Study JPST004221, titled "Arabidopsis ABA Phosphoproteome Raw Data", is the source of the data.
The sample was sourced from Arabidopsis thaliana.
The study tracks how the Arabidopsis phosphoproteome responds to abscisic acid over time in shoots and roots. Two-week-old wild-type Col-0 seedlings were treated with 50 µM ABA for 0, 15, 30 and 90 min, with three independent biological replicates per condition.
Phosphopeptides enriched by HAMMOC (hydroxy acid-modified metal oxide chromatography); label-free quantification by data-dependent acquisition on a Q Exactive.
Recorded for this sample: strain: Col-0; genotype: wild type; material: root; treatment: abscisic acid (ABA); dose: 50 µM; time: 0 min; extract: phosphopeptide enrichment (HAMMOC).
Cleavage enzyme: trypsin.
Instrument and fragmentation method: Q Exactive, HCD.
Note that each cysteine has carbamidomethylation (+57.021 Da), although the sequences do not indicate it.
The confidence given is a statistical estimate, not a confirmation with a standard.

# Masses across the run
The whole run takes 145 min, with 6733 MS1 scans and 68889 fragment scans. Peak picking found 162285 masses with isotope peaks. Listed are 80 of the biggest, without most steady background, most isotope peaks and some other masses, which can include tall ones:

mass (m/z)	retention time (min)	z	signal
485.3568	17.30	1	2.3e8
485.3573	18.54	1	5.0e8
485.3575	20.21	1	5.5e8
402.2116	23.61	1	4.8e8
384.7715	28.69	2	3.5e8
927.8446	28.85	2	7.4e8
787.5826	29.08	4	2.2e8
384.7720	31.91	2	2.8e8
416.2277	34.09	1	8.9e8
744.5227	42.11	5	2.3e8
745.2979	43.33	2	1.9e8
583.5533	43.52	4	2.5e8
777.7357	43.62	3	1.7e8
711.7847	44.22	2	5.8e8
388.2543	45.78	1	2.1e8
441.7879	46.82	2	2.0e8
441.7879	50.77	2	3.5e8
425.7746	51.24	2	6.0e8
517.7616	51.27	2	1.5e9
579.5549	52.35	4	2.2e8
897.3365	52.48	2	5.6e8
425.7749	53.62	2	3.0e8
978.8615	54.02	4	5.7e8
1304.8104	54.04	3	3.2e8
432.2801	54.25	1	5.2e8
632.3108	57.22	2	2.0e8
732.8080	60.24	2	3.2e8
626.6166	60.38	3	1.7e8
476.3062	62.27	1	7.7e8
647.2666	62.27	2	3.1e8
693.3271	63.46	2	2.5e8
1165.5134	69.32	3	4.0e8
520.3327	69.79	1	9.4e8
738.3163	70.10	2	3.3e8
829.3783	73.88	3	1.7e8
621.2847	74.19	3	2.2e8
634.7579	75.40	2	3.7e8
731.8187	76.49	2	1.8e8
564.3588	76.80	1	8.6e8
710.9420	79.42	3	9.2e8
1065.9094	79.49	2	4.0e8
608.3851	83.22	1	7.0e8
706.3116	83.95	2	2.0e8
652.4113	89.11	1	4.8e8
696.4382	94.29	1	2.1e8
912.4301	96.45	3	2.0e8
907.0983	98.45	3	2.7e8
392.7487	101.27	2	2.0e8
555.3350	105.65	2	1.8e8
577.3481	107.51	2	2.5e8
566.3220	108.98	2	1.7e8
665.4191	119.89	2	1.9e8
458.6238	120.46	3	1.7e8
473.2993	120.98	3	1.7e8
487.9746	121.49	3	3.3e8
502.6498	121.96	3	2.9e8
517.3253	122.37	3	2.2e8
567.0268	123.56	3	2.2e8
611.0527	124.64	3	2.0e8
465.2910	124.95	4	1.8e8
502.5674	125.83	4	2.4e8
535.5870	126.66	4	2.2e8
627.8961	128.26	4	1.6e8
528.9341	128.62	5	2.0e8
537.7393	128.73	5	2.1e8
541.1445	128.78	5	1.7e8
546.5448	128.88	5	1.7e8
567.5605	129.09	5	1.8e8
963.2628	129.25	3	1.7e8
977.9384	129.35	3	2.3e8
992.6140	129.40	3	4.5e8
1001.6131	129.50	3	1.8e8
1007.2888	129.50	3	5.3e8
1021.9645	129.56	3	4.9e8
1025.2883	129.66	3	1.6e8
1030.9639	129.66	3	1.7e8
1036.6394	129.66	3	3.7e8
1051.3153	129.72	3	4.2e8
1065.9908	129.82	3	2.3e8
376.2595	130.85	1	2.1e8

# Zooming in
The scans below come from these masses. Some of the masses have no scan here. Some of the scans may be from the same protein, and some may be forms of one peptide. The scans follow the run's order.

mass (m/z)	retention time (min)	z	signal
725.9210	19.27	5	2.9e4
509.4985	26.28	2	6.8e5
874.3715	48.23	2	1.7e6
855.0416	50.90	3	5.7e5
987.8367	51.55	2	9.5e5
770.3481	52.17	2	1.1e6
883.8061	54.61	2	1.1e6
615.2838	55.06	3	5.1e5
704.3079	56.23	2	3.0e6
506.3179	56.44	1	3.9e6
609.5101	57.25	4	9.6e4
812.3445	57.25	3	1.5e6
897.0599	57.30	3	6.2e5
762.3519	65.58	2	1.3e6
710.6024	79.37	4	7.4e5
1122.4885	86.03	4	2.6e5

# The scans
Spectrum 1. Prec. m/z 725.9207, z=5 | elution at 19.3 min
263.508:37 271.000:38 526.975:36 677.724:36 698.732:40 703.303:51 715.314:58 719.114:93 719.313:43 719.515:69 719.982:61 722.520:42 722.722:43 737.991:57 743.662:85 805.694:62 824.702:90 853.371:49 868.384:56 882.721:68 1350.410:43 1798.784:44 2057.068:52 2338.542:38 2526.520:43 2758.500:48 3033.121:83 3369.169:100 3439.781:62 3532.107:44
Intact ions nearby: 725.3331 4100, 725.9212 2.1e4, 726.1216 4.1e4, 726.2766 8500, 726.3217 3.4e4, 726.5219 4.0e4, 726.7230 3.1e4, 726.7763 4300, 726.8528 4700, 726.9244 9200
Interpreted peaks: no ion series assigned
Best hit: no peptide assigned

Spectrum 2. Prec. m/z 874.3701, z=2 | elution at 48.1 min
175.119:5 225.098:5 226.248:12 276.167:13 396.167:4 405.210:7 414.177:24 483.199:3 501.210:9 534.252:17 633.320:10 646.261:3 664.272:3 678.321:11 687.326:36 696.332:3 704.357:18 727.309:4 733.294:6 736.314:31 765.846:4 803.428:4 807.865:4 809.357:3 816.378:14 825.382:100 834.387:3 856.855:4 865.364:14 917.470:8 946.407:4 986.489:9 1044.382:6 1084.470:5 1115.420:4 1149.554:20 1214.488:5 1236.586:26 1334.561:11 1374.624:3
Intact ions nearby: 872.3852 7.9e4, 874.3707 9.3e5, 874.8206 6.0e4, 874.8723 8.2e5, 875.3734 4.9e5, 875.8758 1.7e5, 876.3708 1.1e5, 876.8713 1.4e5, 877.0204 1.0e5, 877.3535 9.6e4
Interpreted peaks: {"y1 +R": 175.119, "y2 +T": 276.167, "y3 +E": 405.210, "y4 +E": 534.252, "y5 +V": 633.320, "y6 +A": 704.357, "y7 +V": 803.428, "y8 +N": 917.470, "y9 +S(+79.97)": 1084.470, "y11 +SY": 1334.561, "y12²⁺ +H": 736.314, "b3 +FEH": 414.177, "b4 +S": 501.210, "b5 +Y": 664.272, "b8 +S(+79.97)NV": 1044.382, "b9 +A": 1115.420, "b10 +V": 1214.488, "y6-NH3": 687.326, "y9-H3PO4": 986.489, "y10-H3PO4": 1149.554, "y11-H3PO4": 1236.586, "y12-H2O²⁺": 727.309, "b3-H2O": 396.167, "b4-H2O": 483.199, "b5-H2O": 646.261, "b6-H3PO4": 733.294, "b8-H3PO4": 946.407, "precursor-H3PO4²⁺": 825.382, "precursor-H2O²⁺": 865.364, "internal-HS": 225.098}
Best hit: FEHSYS(+79.97)NVAVEETR
Estimated probability: 0.99

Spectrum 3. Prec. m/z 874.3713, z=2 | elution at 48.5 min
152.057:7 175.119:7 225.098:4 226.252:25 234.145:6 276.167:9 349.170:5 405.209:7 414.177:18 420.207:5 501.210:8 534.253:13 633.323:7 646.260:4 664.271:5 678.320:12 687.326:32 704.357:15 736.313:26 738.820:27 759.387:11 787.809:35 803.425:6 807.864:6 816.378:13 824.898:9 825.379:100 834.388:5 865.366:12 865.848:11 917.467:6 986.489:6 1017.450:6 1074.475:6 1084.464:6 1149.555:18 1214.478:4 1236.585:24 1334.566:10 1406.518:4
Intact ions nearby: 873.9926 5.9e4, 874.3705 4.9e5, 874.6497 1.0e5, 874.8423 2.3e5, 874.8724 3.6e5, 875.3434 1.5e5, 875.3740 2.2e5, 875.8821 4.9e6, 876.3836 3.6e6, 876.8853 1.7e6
The same precursor as scan 2 and at about the same time. Shared peaks include that scan's y4, y5, y6, y7, y8, y9, y11 and y12²⁺.
Interpreted peaks: {"y1 +R": 175.119, "y2 +T": 276.167, "y3 +E": 405.209, "y4 +E": 534.253, "y5 +V": 633.323, "y6 +A": 704.357, "y7 +V": 803.425, "y8 +N": 917.467, "y9 +S(+79.97)": 1084.464, "y11 +SY": 1334.566, "y12²⁺ +H": 736.313, "b3 +FEH": 414.177, "b4 +S": 501.210, "b5 +Y": 664.271, "b10": 1214.478, "y6-NH3": 687.326, "y9-H3PO4": 986.489, "y10-H3PO4": 1149.555, "y11-H3PO4": 1236.585, "b5-H2O": 646.260, "b9-H3PO4": 1017.450, "precursor-H3PO4²⁺": 825.379, "precursor-H2O²⁺": 865.366, "precursor-NH3²⁺": 865.848, "internal-HS": 225.098}
Best hit: FEHSYS(+79.97)NVAVEETR
Estimated probability: 0.99

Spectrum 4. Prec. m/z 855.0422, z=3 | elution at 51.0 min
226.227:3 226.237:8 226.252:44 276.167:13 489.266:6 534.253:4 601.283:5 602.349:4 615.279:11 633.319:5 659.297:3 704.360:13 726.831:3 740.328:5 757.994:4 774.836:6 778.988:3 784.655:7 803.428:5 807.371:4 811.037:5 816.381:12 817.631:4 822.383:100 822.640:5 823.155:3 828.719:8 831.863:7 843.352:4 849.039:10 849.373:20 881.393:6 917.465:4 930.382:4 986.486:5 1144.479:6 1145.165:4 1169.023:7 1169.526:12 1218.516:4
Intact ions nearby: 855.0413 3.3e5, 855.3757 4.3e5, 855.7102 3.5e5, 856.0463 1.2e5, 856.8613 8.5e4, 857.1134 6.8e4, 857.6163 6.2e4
Compared with scan 3, this peptide measures about 815.38 Da heavier. Shared peaks include that scan's y2, y4, y5, y6, y7 and y8.
Interpreted peaks: {"y2 +TR": 276.167, "y4 +EE": 534.253, "y5 +V": 633.319, "y6 +A": 704.360, "y7 +V": 803.428, "y8 +N": 917.465, "b7": 816.381, "b10²⁺ +FEH": 615.279, "b12²⁺ +SY": 740.328, "b15²⁺ +S(+79.97)NV": 930.382, "b19²⁺": 1144.479, "y9-H3PO4": 986.486, "y20-H3PO4²⁺": 1169.023, "b13-H3PO4²⁺": 774.836, "b14-H3PO4²⁺": 831.863, "b15-H3PO4²⁺": 881.393, "precursor-H3PO4³⁺": 822.383, "precursor-H2O³⁺": 849.039, "precursor-NH3³⁺": 849.373, "y20-H3PO4²⁺ iso1": 1169.526}
Best hit: KGSEEERFEHSYS(+79.97)NVAVEETR
Estimated probability: 0.95

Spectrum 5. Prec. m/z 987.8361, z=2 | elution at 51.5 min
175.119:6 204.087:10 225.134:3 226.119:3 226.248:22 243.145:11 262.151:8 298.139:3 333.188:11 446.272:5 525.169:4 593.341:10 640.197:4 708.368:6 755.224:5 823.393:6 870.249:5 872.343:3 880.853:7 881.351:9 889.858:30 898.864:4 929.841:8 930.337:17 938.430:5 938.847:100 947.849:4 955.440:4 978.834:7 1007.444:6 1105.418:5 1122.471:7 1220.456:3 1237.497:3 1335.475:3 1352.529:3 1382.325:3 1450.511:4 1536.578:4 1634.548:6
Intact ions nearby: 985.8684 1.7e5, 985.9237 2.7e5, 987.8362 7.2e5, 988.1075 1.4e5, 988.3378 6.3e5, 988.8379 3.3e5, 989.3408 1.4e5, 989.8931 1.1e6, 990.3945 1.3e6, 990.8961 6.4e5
Interpreted peaks: {"y1 +R": 175.119, "y2 +S": 262.151, "y3 +A": 333.188, "y4 +L": 446.272, "y5 +F": 593.341, "y6 +D": 708.368, "y7 +D": 823.393, "y9 +S(+79.97)D": 1105.418, "y10 +D": 1220.456, "y11 +D": 1335.475, "y12 +D": 1450.511, "b2 +KN": 243.145, "b4 +S(+79.97)D": 525.169, "b5 +D": 640.197, "b6 +D": 755.224, "b7 +D": 870.249, "b11": 1382.325, "y9-H3PO4": 1007.444, "y10-H3PO4": 1122.471, "y11-H3PO4": 1237.497, "y12-H3PO4": 1352.529, "y14-H3PO4": 1634.548, "b2-H2O": 225.134, "b2-NH3": 226.119, "precursor-H3PO4²⁺": 938.847, "precursor-H2O²⁺": 978.834}
Best hit: KNS(+79.97)DDDDS(+79.97)DDDFLASR
Estimated probability: 0.99

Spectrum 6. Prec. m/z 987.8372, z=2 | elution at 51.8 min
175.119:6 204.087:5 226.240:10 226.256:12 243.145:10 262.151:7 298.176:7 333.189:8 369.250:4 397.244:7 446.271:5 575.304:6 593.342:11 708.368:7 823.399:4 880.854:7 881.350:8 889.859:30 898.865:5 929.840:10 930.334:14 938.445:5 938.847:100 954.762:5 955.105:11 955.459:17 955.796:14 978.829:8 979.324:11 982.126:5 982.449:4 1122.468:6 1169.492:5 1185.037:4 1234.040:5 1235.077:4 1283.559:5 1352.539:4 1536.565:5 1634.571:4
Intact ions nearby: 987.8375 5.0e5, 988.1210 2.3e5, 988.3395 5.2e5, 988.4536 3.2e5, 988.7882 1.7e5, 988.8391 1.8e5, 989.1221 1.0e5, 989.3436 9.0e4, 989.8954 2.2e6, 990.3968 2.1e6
The same precursor as scan 5 and at about the same time. Shared peaks include scan 5's b2, y1, y2, y3, y4, y5, y6 and y7.
Interpreted peaks: {"y1 +R": 175.119, "y2 +S": 262.151, "y3 +A": 333.189, "y4 +L": 446.271, "y5 +F": 593.342, "y6 +D": 708.368, "y7 +D": 823.399, "b2 +KN": 243.145, "y10-H3PO4": 1122.468, "precursor-H3PO4²⁺": 938.847, "precursor-H2O²⁺": 978.829, "precursor-NH3²⁺": 979.324}
Best hit: KNS(+79.97)DDDDS(+79.97)DDDFLASR
Estimated probability: 0.99

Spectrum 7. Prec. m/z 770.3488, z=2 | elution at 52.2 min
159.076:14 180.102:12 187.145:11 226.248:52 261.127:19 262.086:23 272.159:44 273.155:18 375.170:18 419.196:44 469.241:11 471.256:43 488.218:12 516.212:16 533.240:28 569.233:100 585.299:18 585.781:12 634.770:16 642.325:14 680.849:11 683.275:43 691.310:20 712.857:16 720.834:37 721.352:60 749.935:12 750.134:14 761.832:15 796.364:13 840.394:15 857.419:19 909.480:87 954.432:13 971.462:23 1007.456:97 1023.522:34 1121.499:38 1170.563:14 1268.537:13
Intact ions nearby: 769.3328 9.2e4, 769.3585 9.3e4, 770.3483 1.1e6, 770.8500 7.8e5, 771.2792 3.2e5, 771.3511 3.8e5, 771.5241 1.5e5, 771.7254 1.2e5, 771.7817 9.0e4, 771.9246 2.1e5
Interpreted peaks: {"y5": 569.233, "y6 +N": 683.275, "y7 +L": 796.364, "y9 +PN": 1007.456, "y10 +N": 1121.499, "y11 +M(+15.99)": 1268.537, "y11²⁺": 634.770, "y12²⁺ +L": 691.310, "b2 +SA": 159.076, "b3 +L": 272.159, "b4 +M(+15.99)": 419.196, "b5 +N": 533.240, "b8 +PNL": 857.419, "b9 +N": 971.462, "y3-H3PO4": 273.155, "y5-H3PO4": 471.256, "y6-H3PO4": 585.299, "y9-H3PO4": 909.480, "y10-H3PO4": 1023.522, "y11-H3PO4": 1170.563, "y11-H3PO4²⁺": 585.781, "y12-H3PO4²⁺": 642.325, "b5-CH4SO": 469.241, "b5-NH3": 516.212, "b8-NH3": 840.394, "b9-NH3": 954.432, "precursor-H3PO4²⁺": 721.352, "precursor-NH3²⁺": 761.832, "internal-LM(+15.99)": 261.127, "internal-M(+15.99)N": 262.086, "internal-LM(+15.99)N": 375.170}
Best hit: SALM(+15.99)NPNLNPTGS(+79.97)K
Estimated probability: 0.95

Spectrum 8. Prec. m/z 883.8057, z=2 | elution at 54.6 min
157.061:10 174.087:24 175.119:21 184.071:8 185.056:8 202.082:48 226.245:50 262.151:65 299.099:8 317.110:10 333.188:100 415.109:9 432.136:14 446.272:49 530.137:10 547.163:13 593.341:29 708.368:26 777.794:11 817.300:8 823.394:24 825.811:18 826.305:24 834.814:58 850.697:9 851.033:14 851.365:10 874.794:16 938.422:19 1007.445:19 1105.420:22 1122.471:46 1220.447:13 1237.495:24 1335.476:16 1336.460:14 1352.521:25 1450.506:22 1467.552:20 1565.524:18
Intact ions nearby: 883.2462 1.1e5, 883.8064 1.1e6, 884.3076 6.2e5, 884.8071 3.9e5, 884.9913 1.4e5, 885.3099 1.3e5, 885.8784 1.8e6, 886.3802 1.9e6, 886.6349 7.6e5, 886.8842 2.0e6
Relative to scan 5, this peptide measures about 208.06 Da lighter. The peaks in common include that scan's y4, y5, y6, y7, y9, y10, y11 and y12. Shifted by that mass: that scan's b4 to 317.110 (b3 here), b5 to 432.136 (b4 here), b6 to 547.163 (b5 here).
Interpreted peaks: {"y1 +R": 175.119, "y2 +S": 262.151, "y3 +A": 333.188, "y4 +L": 446.272, "y5 +F": 593.341, "y6 +D": 708.368, "y7 +D": 823.394, "y8 +D": 938.422, "y9 +S(+79.97)": 1105.420, "y10 +D": 1220.447, "y11 +D": 1335.476, "y12 +D": 1450.506, "y13 +D": 1565.524, "b2 +NS": 202.082, "b3 +D": 317.110, "b4 +D": 432.136, "b5 +D": 547.163, "y9-H3PO4": 1007.445, "y10-H3PO4": 1122.471, "y11-H3PO4": 1237.495, "y12-H3PO4": 1352.521, "y13-H3PO4": 1467.552, "y14-H3PO4²⁺": 777.794, "b2-H2O": 184.071, "b2-NH3": 185.056, "b3-H2O": 299.099, "b4-NH3": 415.109, "b5-NH3": 530.137, "a2": 174.087, "precursor-H3PO4²⁺": 834.814, "precursor-H2O²⁺": 874.794}
Best hit: NSDDDDS(+79.97)DDDFLASR
Estimated probability: 0.99

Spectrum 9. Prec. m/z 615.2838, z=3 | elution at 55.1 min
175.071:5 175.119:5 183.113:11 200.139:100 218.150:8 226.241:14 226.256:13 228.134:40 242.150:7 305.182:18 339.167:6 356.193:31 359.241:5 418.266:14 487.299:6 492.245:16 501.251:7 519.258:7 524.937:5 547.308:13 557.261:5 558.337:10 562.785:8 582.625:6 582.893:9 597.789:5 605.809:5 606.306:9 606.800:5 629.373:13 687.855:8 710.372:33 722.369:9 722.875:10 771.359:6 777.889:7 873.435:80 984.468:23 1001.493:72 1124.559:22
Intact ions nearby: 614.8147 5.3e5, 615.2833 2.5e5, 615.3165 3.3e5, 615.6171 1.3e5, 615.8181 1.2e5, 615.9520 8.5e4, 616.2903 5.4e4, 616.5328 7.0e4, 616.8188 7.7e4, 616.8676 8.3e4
Interpreted peaks: {"y1 +R": 175.119, "y3 +AI": 359.241, "y4 +Q": 487.299, "y5 +A": 558.337, "y6 +A": 629.373, "y13²⁺": 687.855, "y14²⁺ +S(+79.97)": 771.359, "y15³⁺ +Q": 557.261, "b2 +SS": 175.071, "y12-NH3²⁺": 605.809, "y14-H3PO4²⁺": 722.369, "precursor-H3PO4³⁺": 582.625, "y14-H3PO4²⁺ iso1": 722.875}
Best hit: SSQS(+79.97)FSSHSSLAAQAIR
Estimated probability: 0.35
Next best: SSQSFSSHSS(+79.97)LAAQAIR (confidence 0.25); SSQSFSSHS(+79.97)SLAAQAIR (confidence 0.15); SSQSFS(+79.97)SHSSLAAQAIR (confidence 0.05)
The doubt is over which residue is modified.
Apparently also in the isolation window: NLQYYEISAK, 2+, precursor 614.82. Ions: y2 218.150, b2 228.134, y3 305.182, b3 356.193, y4 418.266, b4 519.258, y5 547.308, y6 710.372, y7 873.435, y8 1001.493

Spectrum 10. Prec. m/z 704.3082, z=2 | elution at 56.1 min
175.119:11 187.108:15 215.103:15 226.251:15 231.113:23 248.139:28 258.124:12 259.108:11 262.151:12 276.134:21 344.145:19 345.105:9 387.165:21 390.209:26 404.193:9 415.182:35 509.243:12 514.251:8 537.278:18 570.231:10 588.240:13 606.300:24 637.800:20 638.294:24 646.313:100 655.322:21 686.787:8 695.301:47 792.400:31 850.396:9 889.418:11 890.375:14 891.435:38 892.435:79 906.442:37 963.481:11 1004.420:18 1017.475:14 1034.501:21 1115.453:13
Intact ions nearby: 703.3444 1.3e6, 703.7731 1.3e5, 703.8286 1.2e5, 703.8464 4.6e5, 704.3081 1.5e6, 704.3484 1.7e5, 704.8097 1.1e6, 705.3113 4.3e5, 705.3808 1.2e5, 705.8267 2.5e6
Interpreted peaks: {"y1 +R": 175.119, "y2 +S": 262.151, "y4 +GA": 390.209, "y5 +F": 537.278, "y8 +SVS(+79.97)": 890.375, "y9 +N": 1004.420, "b2 +QF": 276.134, "b3 +Q": 404.193, "y6-H3PO4": 606.300, "y8-H3PO4": 792.400, "y9-H3PO4": 906.442, "y10-H3PO4": 1034.501, "y10-NH3": 1115.453, "b2-H2O": 258.124, "b2-NH3": 259.108, "b3-NH3": 387.165, "b5-NH3": 588.240, "a2": 248.139, "precursor-H3PO4²⁺": 655.322, "precursor-H2O²⁺": 695.301, "internal-SV": 187.108}
Best hit: QFQNSVS(+79.97)FGASR
Estimated probability: 0.99
Apparently also in the isolation window: DVEAVPGEGFQTR, 2+, precursor 702.84. Ions: b2 215.103, b3 344.145, b4 415.182, b5 514.251, y8 891.435

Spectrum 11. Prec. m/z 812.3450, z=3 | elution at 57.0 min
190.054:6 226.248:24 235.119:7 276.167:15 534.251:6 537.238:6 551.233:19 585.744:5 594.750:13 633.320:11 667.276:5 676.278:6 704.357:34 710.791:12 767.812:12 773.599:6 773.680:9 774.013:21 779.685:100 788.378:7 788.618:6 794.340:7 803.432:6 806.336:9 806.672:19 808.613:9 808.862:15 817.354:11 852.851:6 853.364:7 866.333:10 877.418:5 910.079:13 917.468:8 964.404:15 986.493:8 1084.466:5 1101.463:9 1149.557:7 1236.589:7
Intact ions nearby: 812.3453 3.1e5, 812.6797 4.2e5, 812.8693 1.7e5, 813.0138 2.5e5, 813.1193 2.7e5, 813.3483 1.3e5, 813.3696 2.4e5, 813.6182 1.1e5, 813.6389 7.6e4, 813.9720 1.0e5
Relative to scan 4, this peptide measures about 128.09 Da lighter. Shared peaks include scan 4's y2, y4, y5, y6, y7 and y8. Shifted by that mass, divided by the ion's charge: scan 4's b10²⁺ to 551.233 (b9²⁺ here), b12²⁺ to 676.278 (b11²⁺ here), b15²⁺ to 866.333 (b14²⁺ here).
Interpreted peaks: {"y2 +TR": 276.167, "y4 +EE": 534.251, "y5 +V": 633.320, "y6 +A": 704.357, "y7 +V": 803.432, "y8 +N": 917.468, "y9 +S(+79.97)": 1084.466, "b8": 964.404, "b9 +H": 1101.463, "b9²⁺": 551.233, "b10²⁺ +S": 594.750, "b11²⁺ +Y": 676.278, "b14²⁺ +S(+79.97)NV": 866.333, "y9-H3PO4": 986.493, "y10-H3PO4": 1149.557, "y11-H3PO4": 1236.589, "b7-H2O": 817.354, "b10-H2O²⁺": 585.744, "b11-H2O²⁺": 667.276, "b12-H3PO4²⁺": 710.791, "b13-H3PO4²⁺": 767.812, "precursor-H3PO4³⁺": 779.685, "precursor-H2O³⁺": 806.336, "precursor-NH3³⁺": 806.672}
Best hit: GSEEERFEHSYS(+79.97)NVAVEETR
Estimated probability: 0.98

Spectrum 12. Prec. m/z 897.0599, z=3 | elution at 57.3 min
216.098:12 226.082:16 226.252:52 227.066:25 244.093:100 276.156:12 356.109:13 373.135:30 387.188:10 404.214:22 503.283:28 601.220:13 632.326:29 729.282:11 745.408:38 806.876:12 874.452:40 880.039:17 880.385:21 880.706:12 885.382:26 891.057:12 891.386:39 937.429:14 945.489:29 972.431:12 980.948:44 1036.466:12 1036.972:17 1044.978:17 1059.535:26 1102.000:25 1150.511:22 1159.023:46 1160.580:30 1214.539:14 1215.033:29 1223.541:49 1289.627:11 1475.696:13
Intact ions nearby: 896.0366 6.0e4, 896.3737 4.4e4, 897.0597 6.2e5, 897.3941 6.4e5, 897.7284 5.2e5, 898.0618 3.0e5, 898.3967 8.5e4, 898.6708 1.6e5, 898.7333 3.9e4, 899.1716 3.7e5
Interpreted peaks: {"y2 +EK": 276.156, "y3 +Q": 404.214, "y4 +V": 503.283, "y5 +E": 632.326, "y6 +L": 745.408, "y7 +E": 874.452, "y8 +A": 945.489, "y9 +N": 1059.535, "y10 +T": 1160.580, "y11 +E": 1289.627, "y13 +DA": 1475.696, "y14²⁺ +H": 806.876, "y16²⁺ +NF": 937.429, "y17²⁺ +S": 980.948, "y18²⁺ +Q": 1044.978, "y19²⁺ +N": 1102.000, "y20²⁺ +N": 1159.023, "y21²⁺ +E": 1223.541, "b2 +DQ": 244.093, "b3 +E": 373.135, "b5 +NN": 601.220, "b6 +Q": 729.282, "y3-NH3": 387.188, "y17-NH3²⁺": 972.431, "y18-NH3²⁺": 1036.466, "y20-NH3²⁺": 1150.511, "y21-H2O²⁺": 1214.539, "y21-NH3²⁺": 1215.033, "b2-H2O": 226.082, "b2-NH3": 227.066, "b3-NH3": 356.109, "a2": 216.098, "precursor-H2O³⁺": 891.057, "precursor-NH3³⁺": 891.386, "y18-NH3²⁺ iso1": 1036.972}
Best hit: DQENNQSNFHDAETNAELEVQEK
Estimated probability: 0.99

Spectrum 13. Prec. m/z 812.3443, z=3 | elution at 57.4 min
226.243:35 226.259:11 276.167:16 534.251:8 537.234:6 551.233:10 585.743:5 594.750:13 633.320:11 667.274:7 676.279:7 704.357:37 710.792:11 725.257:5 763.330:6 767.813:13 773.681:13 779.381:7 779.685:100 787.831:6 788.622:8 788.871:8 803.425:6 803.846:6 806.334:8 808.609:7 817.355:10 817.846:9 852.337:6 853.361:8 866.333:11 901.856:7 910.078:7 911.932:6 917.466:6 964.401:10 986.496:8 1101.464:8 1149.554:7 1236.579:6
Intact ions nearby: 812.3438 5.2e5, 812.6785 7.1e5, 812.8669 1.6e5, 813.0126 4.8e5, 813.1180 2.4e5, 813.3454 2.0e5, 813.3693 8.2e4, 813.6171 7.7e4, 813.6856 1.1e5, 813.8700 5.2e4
Same precursor as scan 11 and at about the same time. The peaks in common include scan 11's b11²⁺, b14²⁺, y2, y4, y5, y6, y7 and y8.
Interpreted peaks: {"y2 +TR": 276.167, "y4 +EE": 534.251, "y5 +V": 633.320, "y6 +A": 704.357, "y7 +V": 803.425, "y8 +N": 917.466, "b8": 964.401, "b9 +H": 1101.464, "b9²⁺": 551.233, "b10²⁺ +S": 594.750, "b11²⁺ +Y": 676.279, "b14²⁺ +S(+79.97)NV": 866.333, "b15²⁺ +A": 901.856, "y9-H3PO4": 986.496, "y10-H3PO4": 1149.554, "y11-H3PO4": 1236.579, "b7-H2O": 817.355, "b10-H2O²⁺": 585.743, "b11-H2O²⁺": 667.274, "b12-H3PO4²⁺": 710.792, "b13-H3PO4²⁺": 767.813, "precursor-H3PO4³⁺": 779.685, "precursor-H2O³⁺": 806.334}
Best hit: GSEEERFEHSYS(+79.97)NVAVEETR
Estimated probability: 0.95
Next best: GSEEERFEHS(+79.97)YSNVAVEETR (confidence 0.05)
The doubt is over which residue is modified.

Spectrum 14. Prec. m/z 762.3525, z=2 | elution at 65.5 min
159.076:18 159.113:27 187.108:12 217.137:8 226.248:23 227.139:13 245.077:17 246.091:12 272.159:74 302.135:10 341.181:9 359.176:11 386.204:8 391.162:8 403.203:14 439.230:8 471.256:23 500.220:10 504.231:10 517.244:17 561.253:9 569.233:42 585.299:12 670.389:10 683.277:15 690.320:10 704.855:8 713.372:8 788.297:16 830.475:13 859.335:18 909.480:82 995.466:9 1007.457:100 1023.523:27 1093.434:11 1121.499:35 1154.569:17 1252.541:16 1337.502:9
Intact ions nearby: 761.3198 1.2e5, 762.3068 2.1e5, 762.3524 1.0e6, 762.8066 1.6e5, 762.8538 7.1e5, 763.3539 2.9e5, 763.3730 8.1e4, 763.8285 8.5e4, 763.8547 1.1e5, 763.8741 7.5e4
Compared with scan 7, this peptide measures about 15.99 Da lighter. Shared peaks include scan 7's b2, b3, y5, y6, y9 and y10. Moved by the same mass: scan 7's b4 to 403.203, b5 to 517.244, y11 to 1252.541.
Interpreted peaks: {"y5": 569.233, "y6 +N": 683.277, "y9 +PNL": 1007.457, "y9²⁺": 504.231, "y10 +N": 1121.499, "y10²⁺": 561.253, "y11 +M": 1252.541, "b2 +SA": 159.076, "b3 +L": 272.159, "b4 +M": 403.203, "b5 +N": 517.244, "y5-H3PO4": 471.256, "y6-H3PO4": 585.299, "y9-H3PO4": 909.480, "y10-H3PO4": 1023.523, "y11-H3PO4": 1154.569, "b5-NH3": 500.220, "internal-MN": 246.091, "internal-LMN": 359.176, "internal-NPNL": 439.230}
Best hit: SALMNPNLNPTGS(+79.97)K
Estimated probability: 0.85
Next best: SALMNPNLNPT(+79.97)GSK (confidence 0.05)
The doubt is over which residue is modified.

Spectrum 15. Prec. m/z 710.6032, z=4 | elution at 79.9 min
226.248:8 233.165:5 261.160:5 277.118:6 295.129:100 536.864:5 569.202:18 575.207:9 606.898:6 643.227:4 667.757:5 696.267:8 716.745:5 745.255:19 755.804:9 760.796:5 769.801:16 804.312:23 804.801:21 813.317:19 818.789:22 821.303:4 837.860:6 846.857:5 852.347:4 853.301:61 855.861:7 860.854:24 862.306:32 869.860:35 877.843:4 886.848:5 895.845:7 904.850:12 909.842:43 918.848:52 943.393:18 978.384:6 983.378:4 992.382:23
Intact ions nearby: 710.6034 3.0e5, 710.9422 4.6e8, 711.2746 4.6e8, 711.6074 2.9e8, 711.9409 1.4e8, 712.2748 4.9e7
Interpreted peaks: no ion series assigned
Best hit: unidentified

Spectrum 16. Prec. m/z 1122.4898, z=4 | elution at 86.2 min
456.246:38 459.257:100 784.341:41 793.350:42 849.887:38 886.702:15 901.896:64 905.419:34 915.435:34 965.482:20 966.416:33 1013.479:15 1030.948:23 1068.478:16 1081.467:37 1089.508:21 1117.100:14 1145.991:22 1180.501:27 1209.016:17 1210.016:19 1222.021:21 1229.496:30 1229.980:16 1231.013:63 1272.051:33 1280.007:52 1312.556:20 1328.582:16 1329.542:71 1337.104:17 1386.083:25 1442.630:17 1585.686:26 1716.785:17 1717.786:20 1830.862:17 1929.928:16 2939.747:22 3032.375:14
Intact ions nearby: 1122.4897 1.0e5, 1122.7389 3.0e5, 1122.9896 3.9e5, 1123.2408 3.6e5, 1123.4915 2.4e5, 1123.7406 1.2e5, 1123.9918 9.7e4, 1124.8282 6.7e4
Interpreted peaks: {"y4": 459.257, "y8": 905.419, "y9 +Y": 1068.478, "y11 +ED": 1312.556, "y16²⁺": 901.896, "y17²⁺ +E": 966.416, "y18²⁺ +E": 1030.948, "y19²⁺ +T": 1081.467, "y20²⁺ +E": 1145.991, "y22²⁺ +TS(+79.97)": 1280.007, "y23²⁺ +V": 1329.542, "y23³⁺": 886.702, "y24²⁺ +L": 1386.083, "y25²⁺ +L": 1442.630, "b5": 456.246, "b10": 1013.479, "b17": 1716.785, "y21-H3PO4²⁺": 1180.501, "y22-H3PO4²⁺": 1231.013, "y24-H3PO4²⁺": 1337.104, "b16-H2O": 1585.686, "b17 iso1": 1717.786}
Best hit: GVTPTPETETSEADTSLLVTS(+79.97)ETEEPNHAAEDYSETEPSQK
Estimated probability: 0.90

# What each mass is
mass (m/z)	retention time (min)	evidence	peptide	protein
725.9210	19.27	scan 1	not assigned	-
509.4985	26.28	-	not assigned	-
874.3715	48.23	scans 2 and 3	FEHSYS(+79.97)NVAVEETR	hypothetical protein (A0A7G2E210)
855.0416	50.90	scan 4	KGSEEERFEHSYS(+79.97)NVAVEETR	hypothetical protein (A0A7G2E210)
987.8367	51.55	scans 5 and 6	KNS(+79.97)DDDDS(+79.97)DDDFLASR	T20H2.23
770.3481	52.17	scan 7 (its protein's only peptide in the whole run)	SALM(+15.99)NPNLNPTGS(+79.97)K	ENAP1 (rests on one peptide)
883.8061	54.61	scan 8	NSDDDDS(+79.97)DDDFLASR	T20H2.23
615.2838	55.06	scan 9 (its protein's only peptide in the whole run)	SSQS(+79.97)FSSHSSLAAQAIR (site uncertain)	hypothetical protein (A0A5S9WCX9) (rests on one peptide)
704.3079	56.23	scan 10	QFQNSVS(+79.97)FGASR	J domain-containing protein (A0A5S9XZ91)
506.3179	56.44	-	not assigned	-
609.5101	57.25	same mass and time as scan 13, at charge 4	GSEEERFEHSYS(+79.97)NVAVEETR (site uncertain)	hypothetical protein (A0A7G2E210)
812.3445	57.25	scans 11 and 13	GSEEERFEHSYS(+79.97)NVAVEETR	hypothetical protein (A0A7G2E210)
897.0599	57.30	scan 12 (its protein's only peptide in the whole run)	DQENNQSNFHDAETNAELEVQEK	ERF1-3 (rests on one peptide)
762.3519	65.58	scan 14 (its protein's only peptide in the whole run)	SALMNPNLNPTGS(+79.97)K (site uncertain)	ENAP1 (rests on one peptide)
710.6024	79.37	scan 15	not assigned	-
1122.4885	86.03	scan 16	GVTPTPETETSEADTSLLVTS(+79.97)ETEEPNHAAEDYSETEPSQK	-

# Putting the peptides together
- Scans 2, 3, 4, 11 and 13: 3 peptides of hypothetical protein (AT9943_LOCUS5203, A0A7G2E210). These scans cover residues 435-455 of its 455 residues.
- Scans 5, 6 and 8: 2 peptides of T20H2.23 protein (T20H2.23, Q9LNS7). These scans cover residues 628-643 of its 651 residues.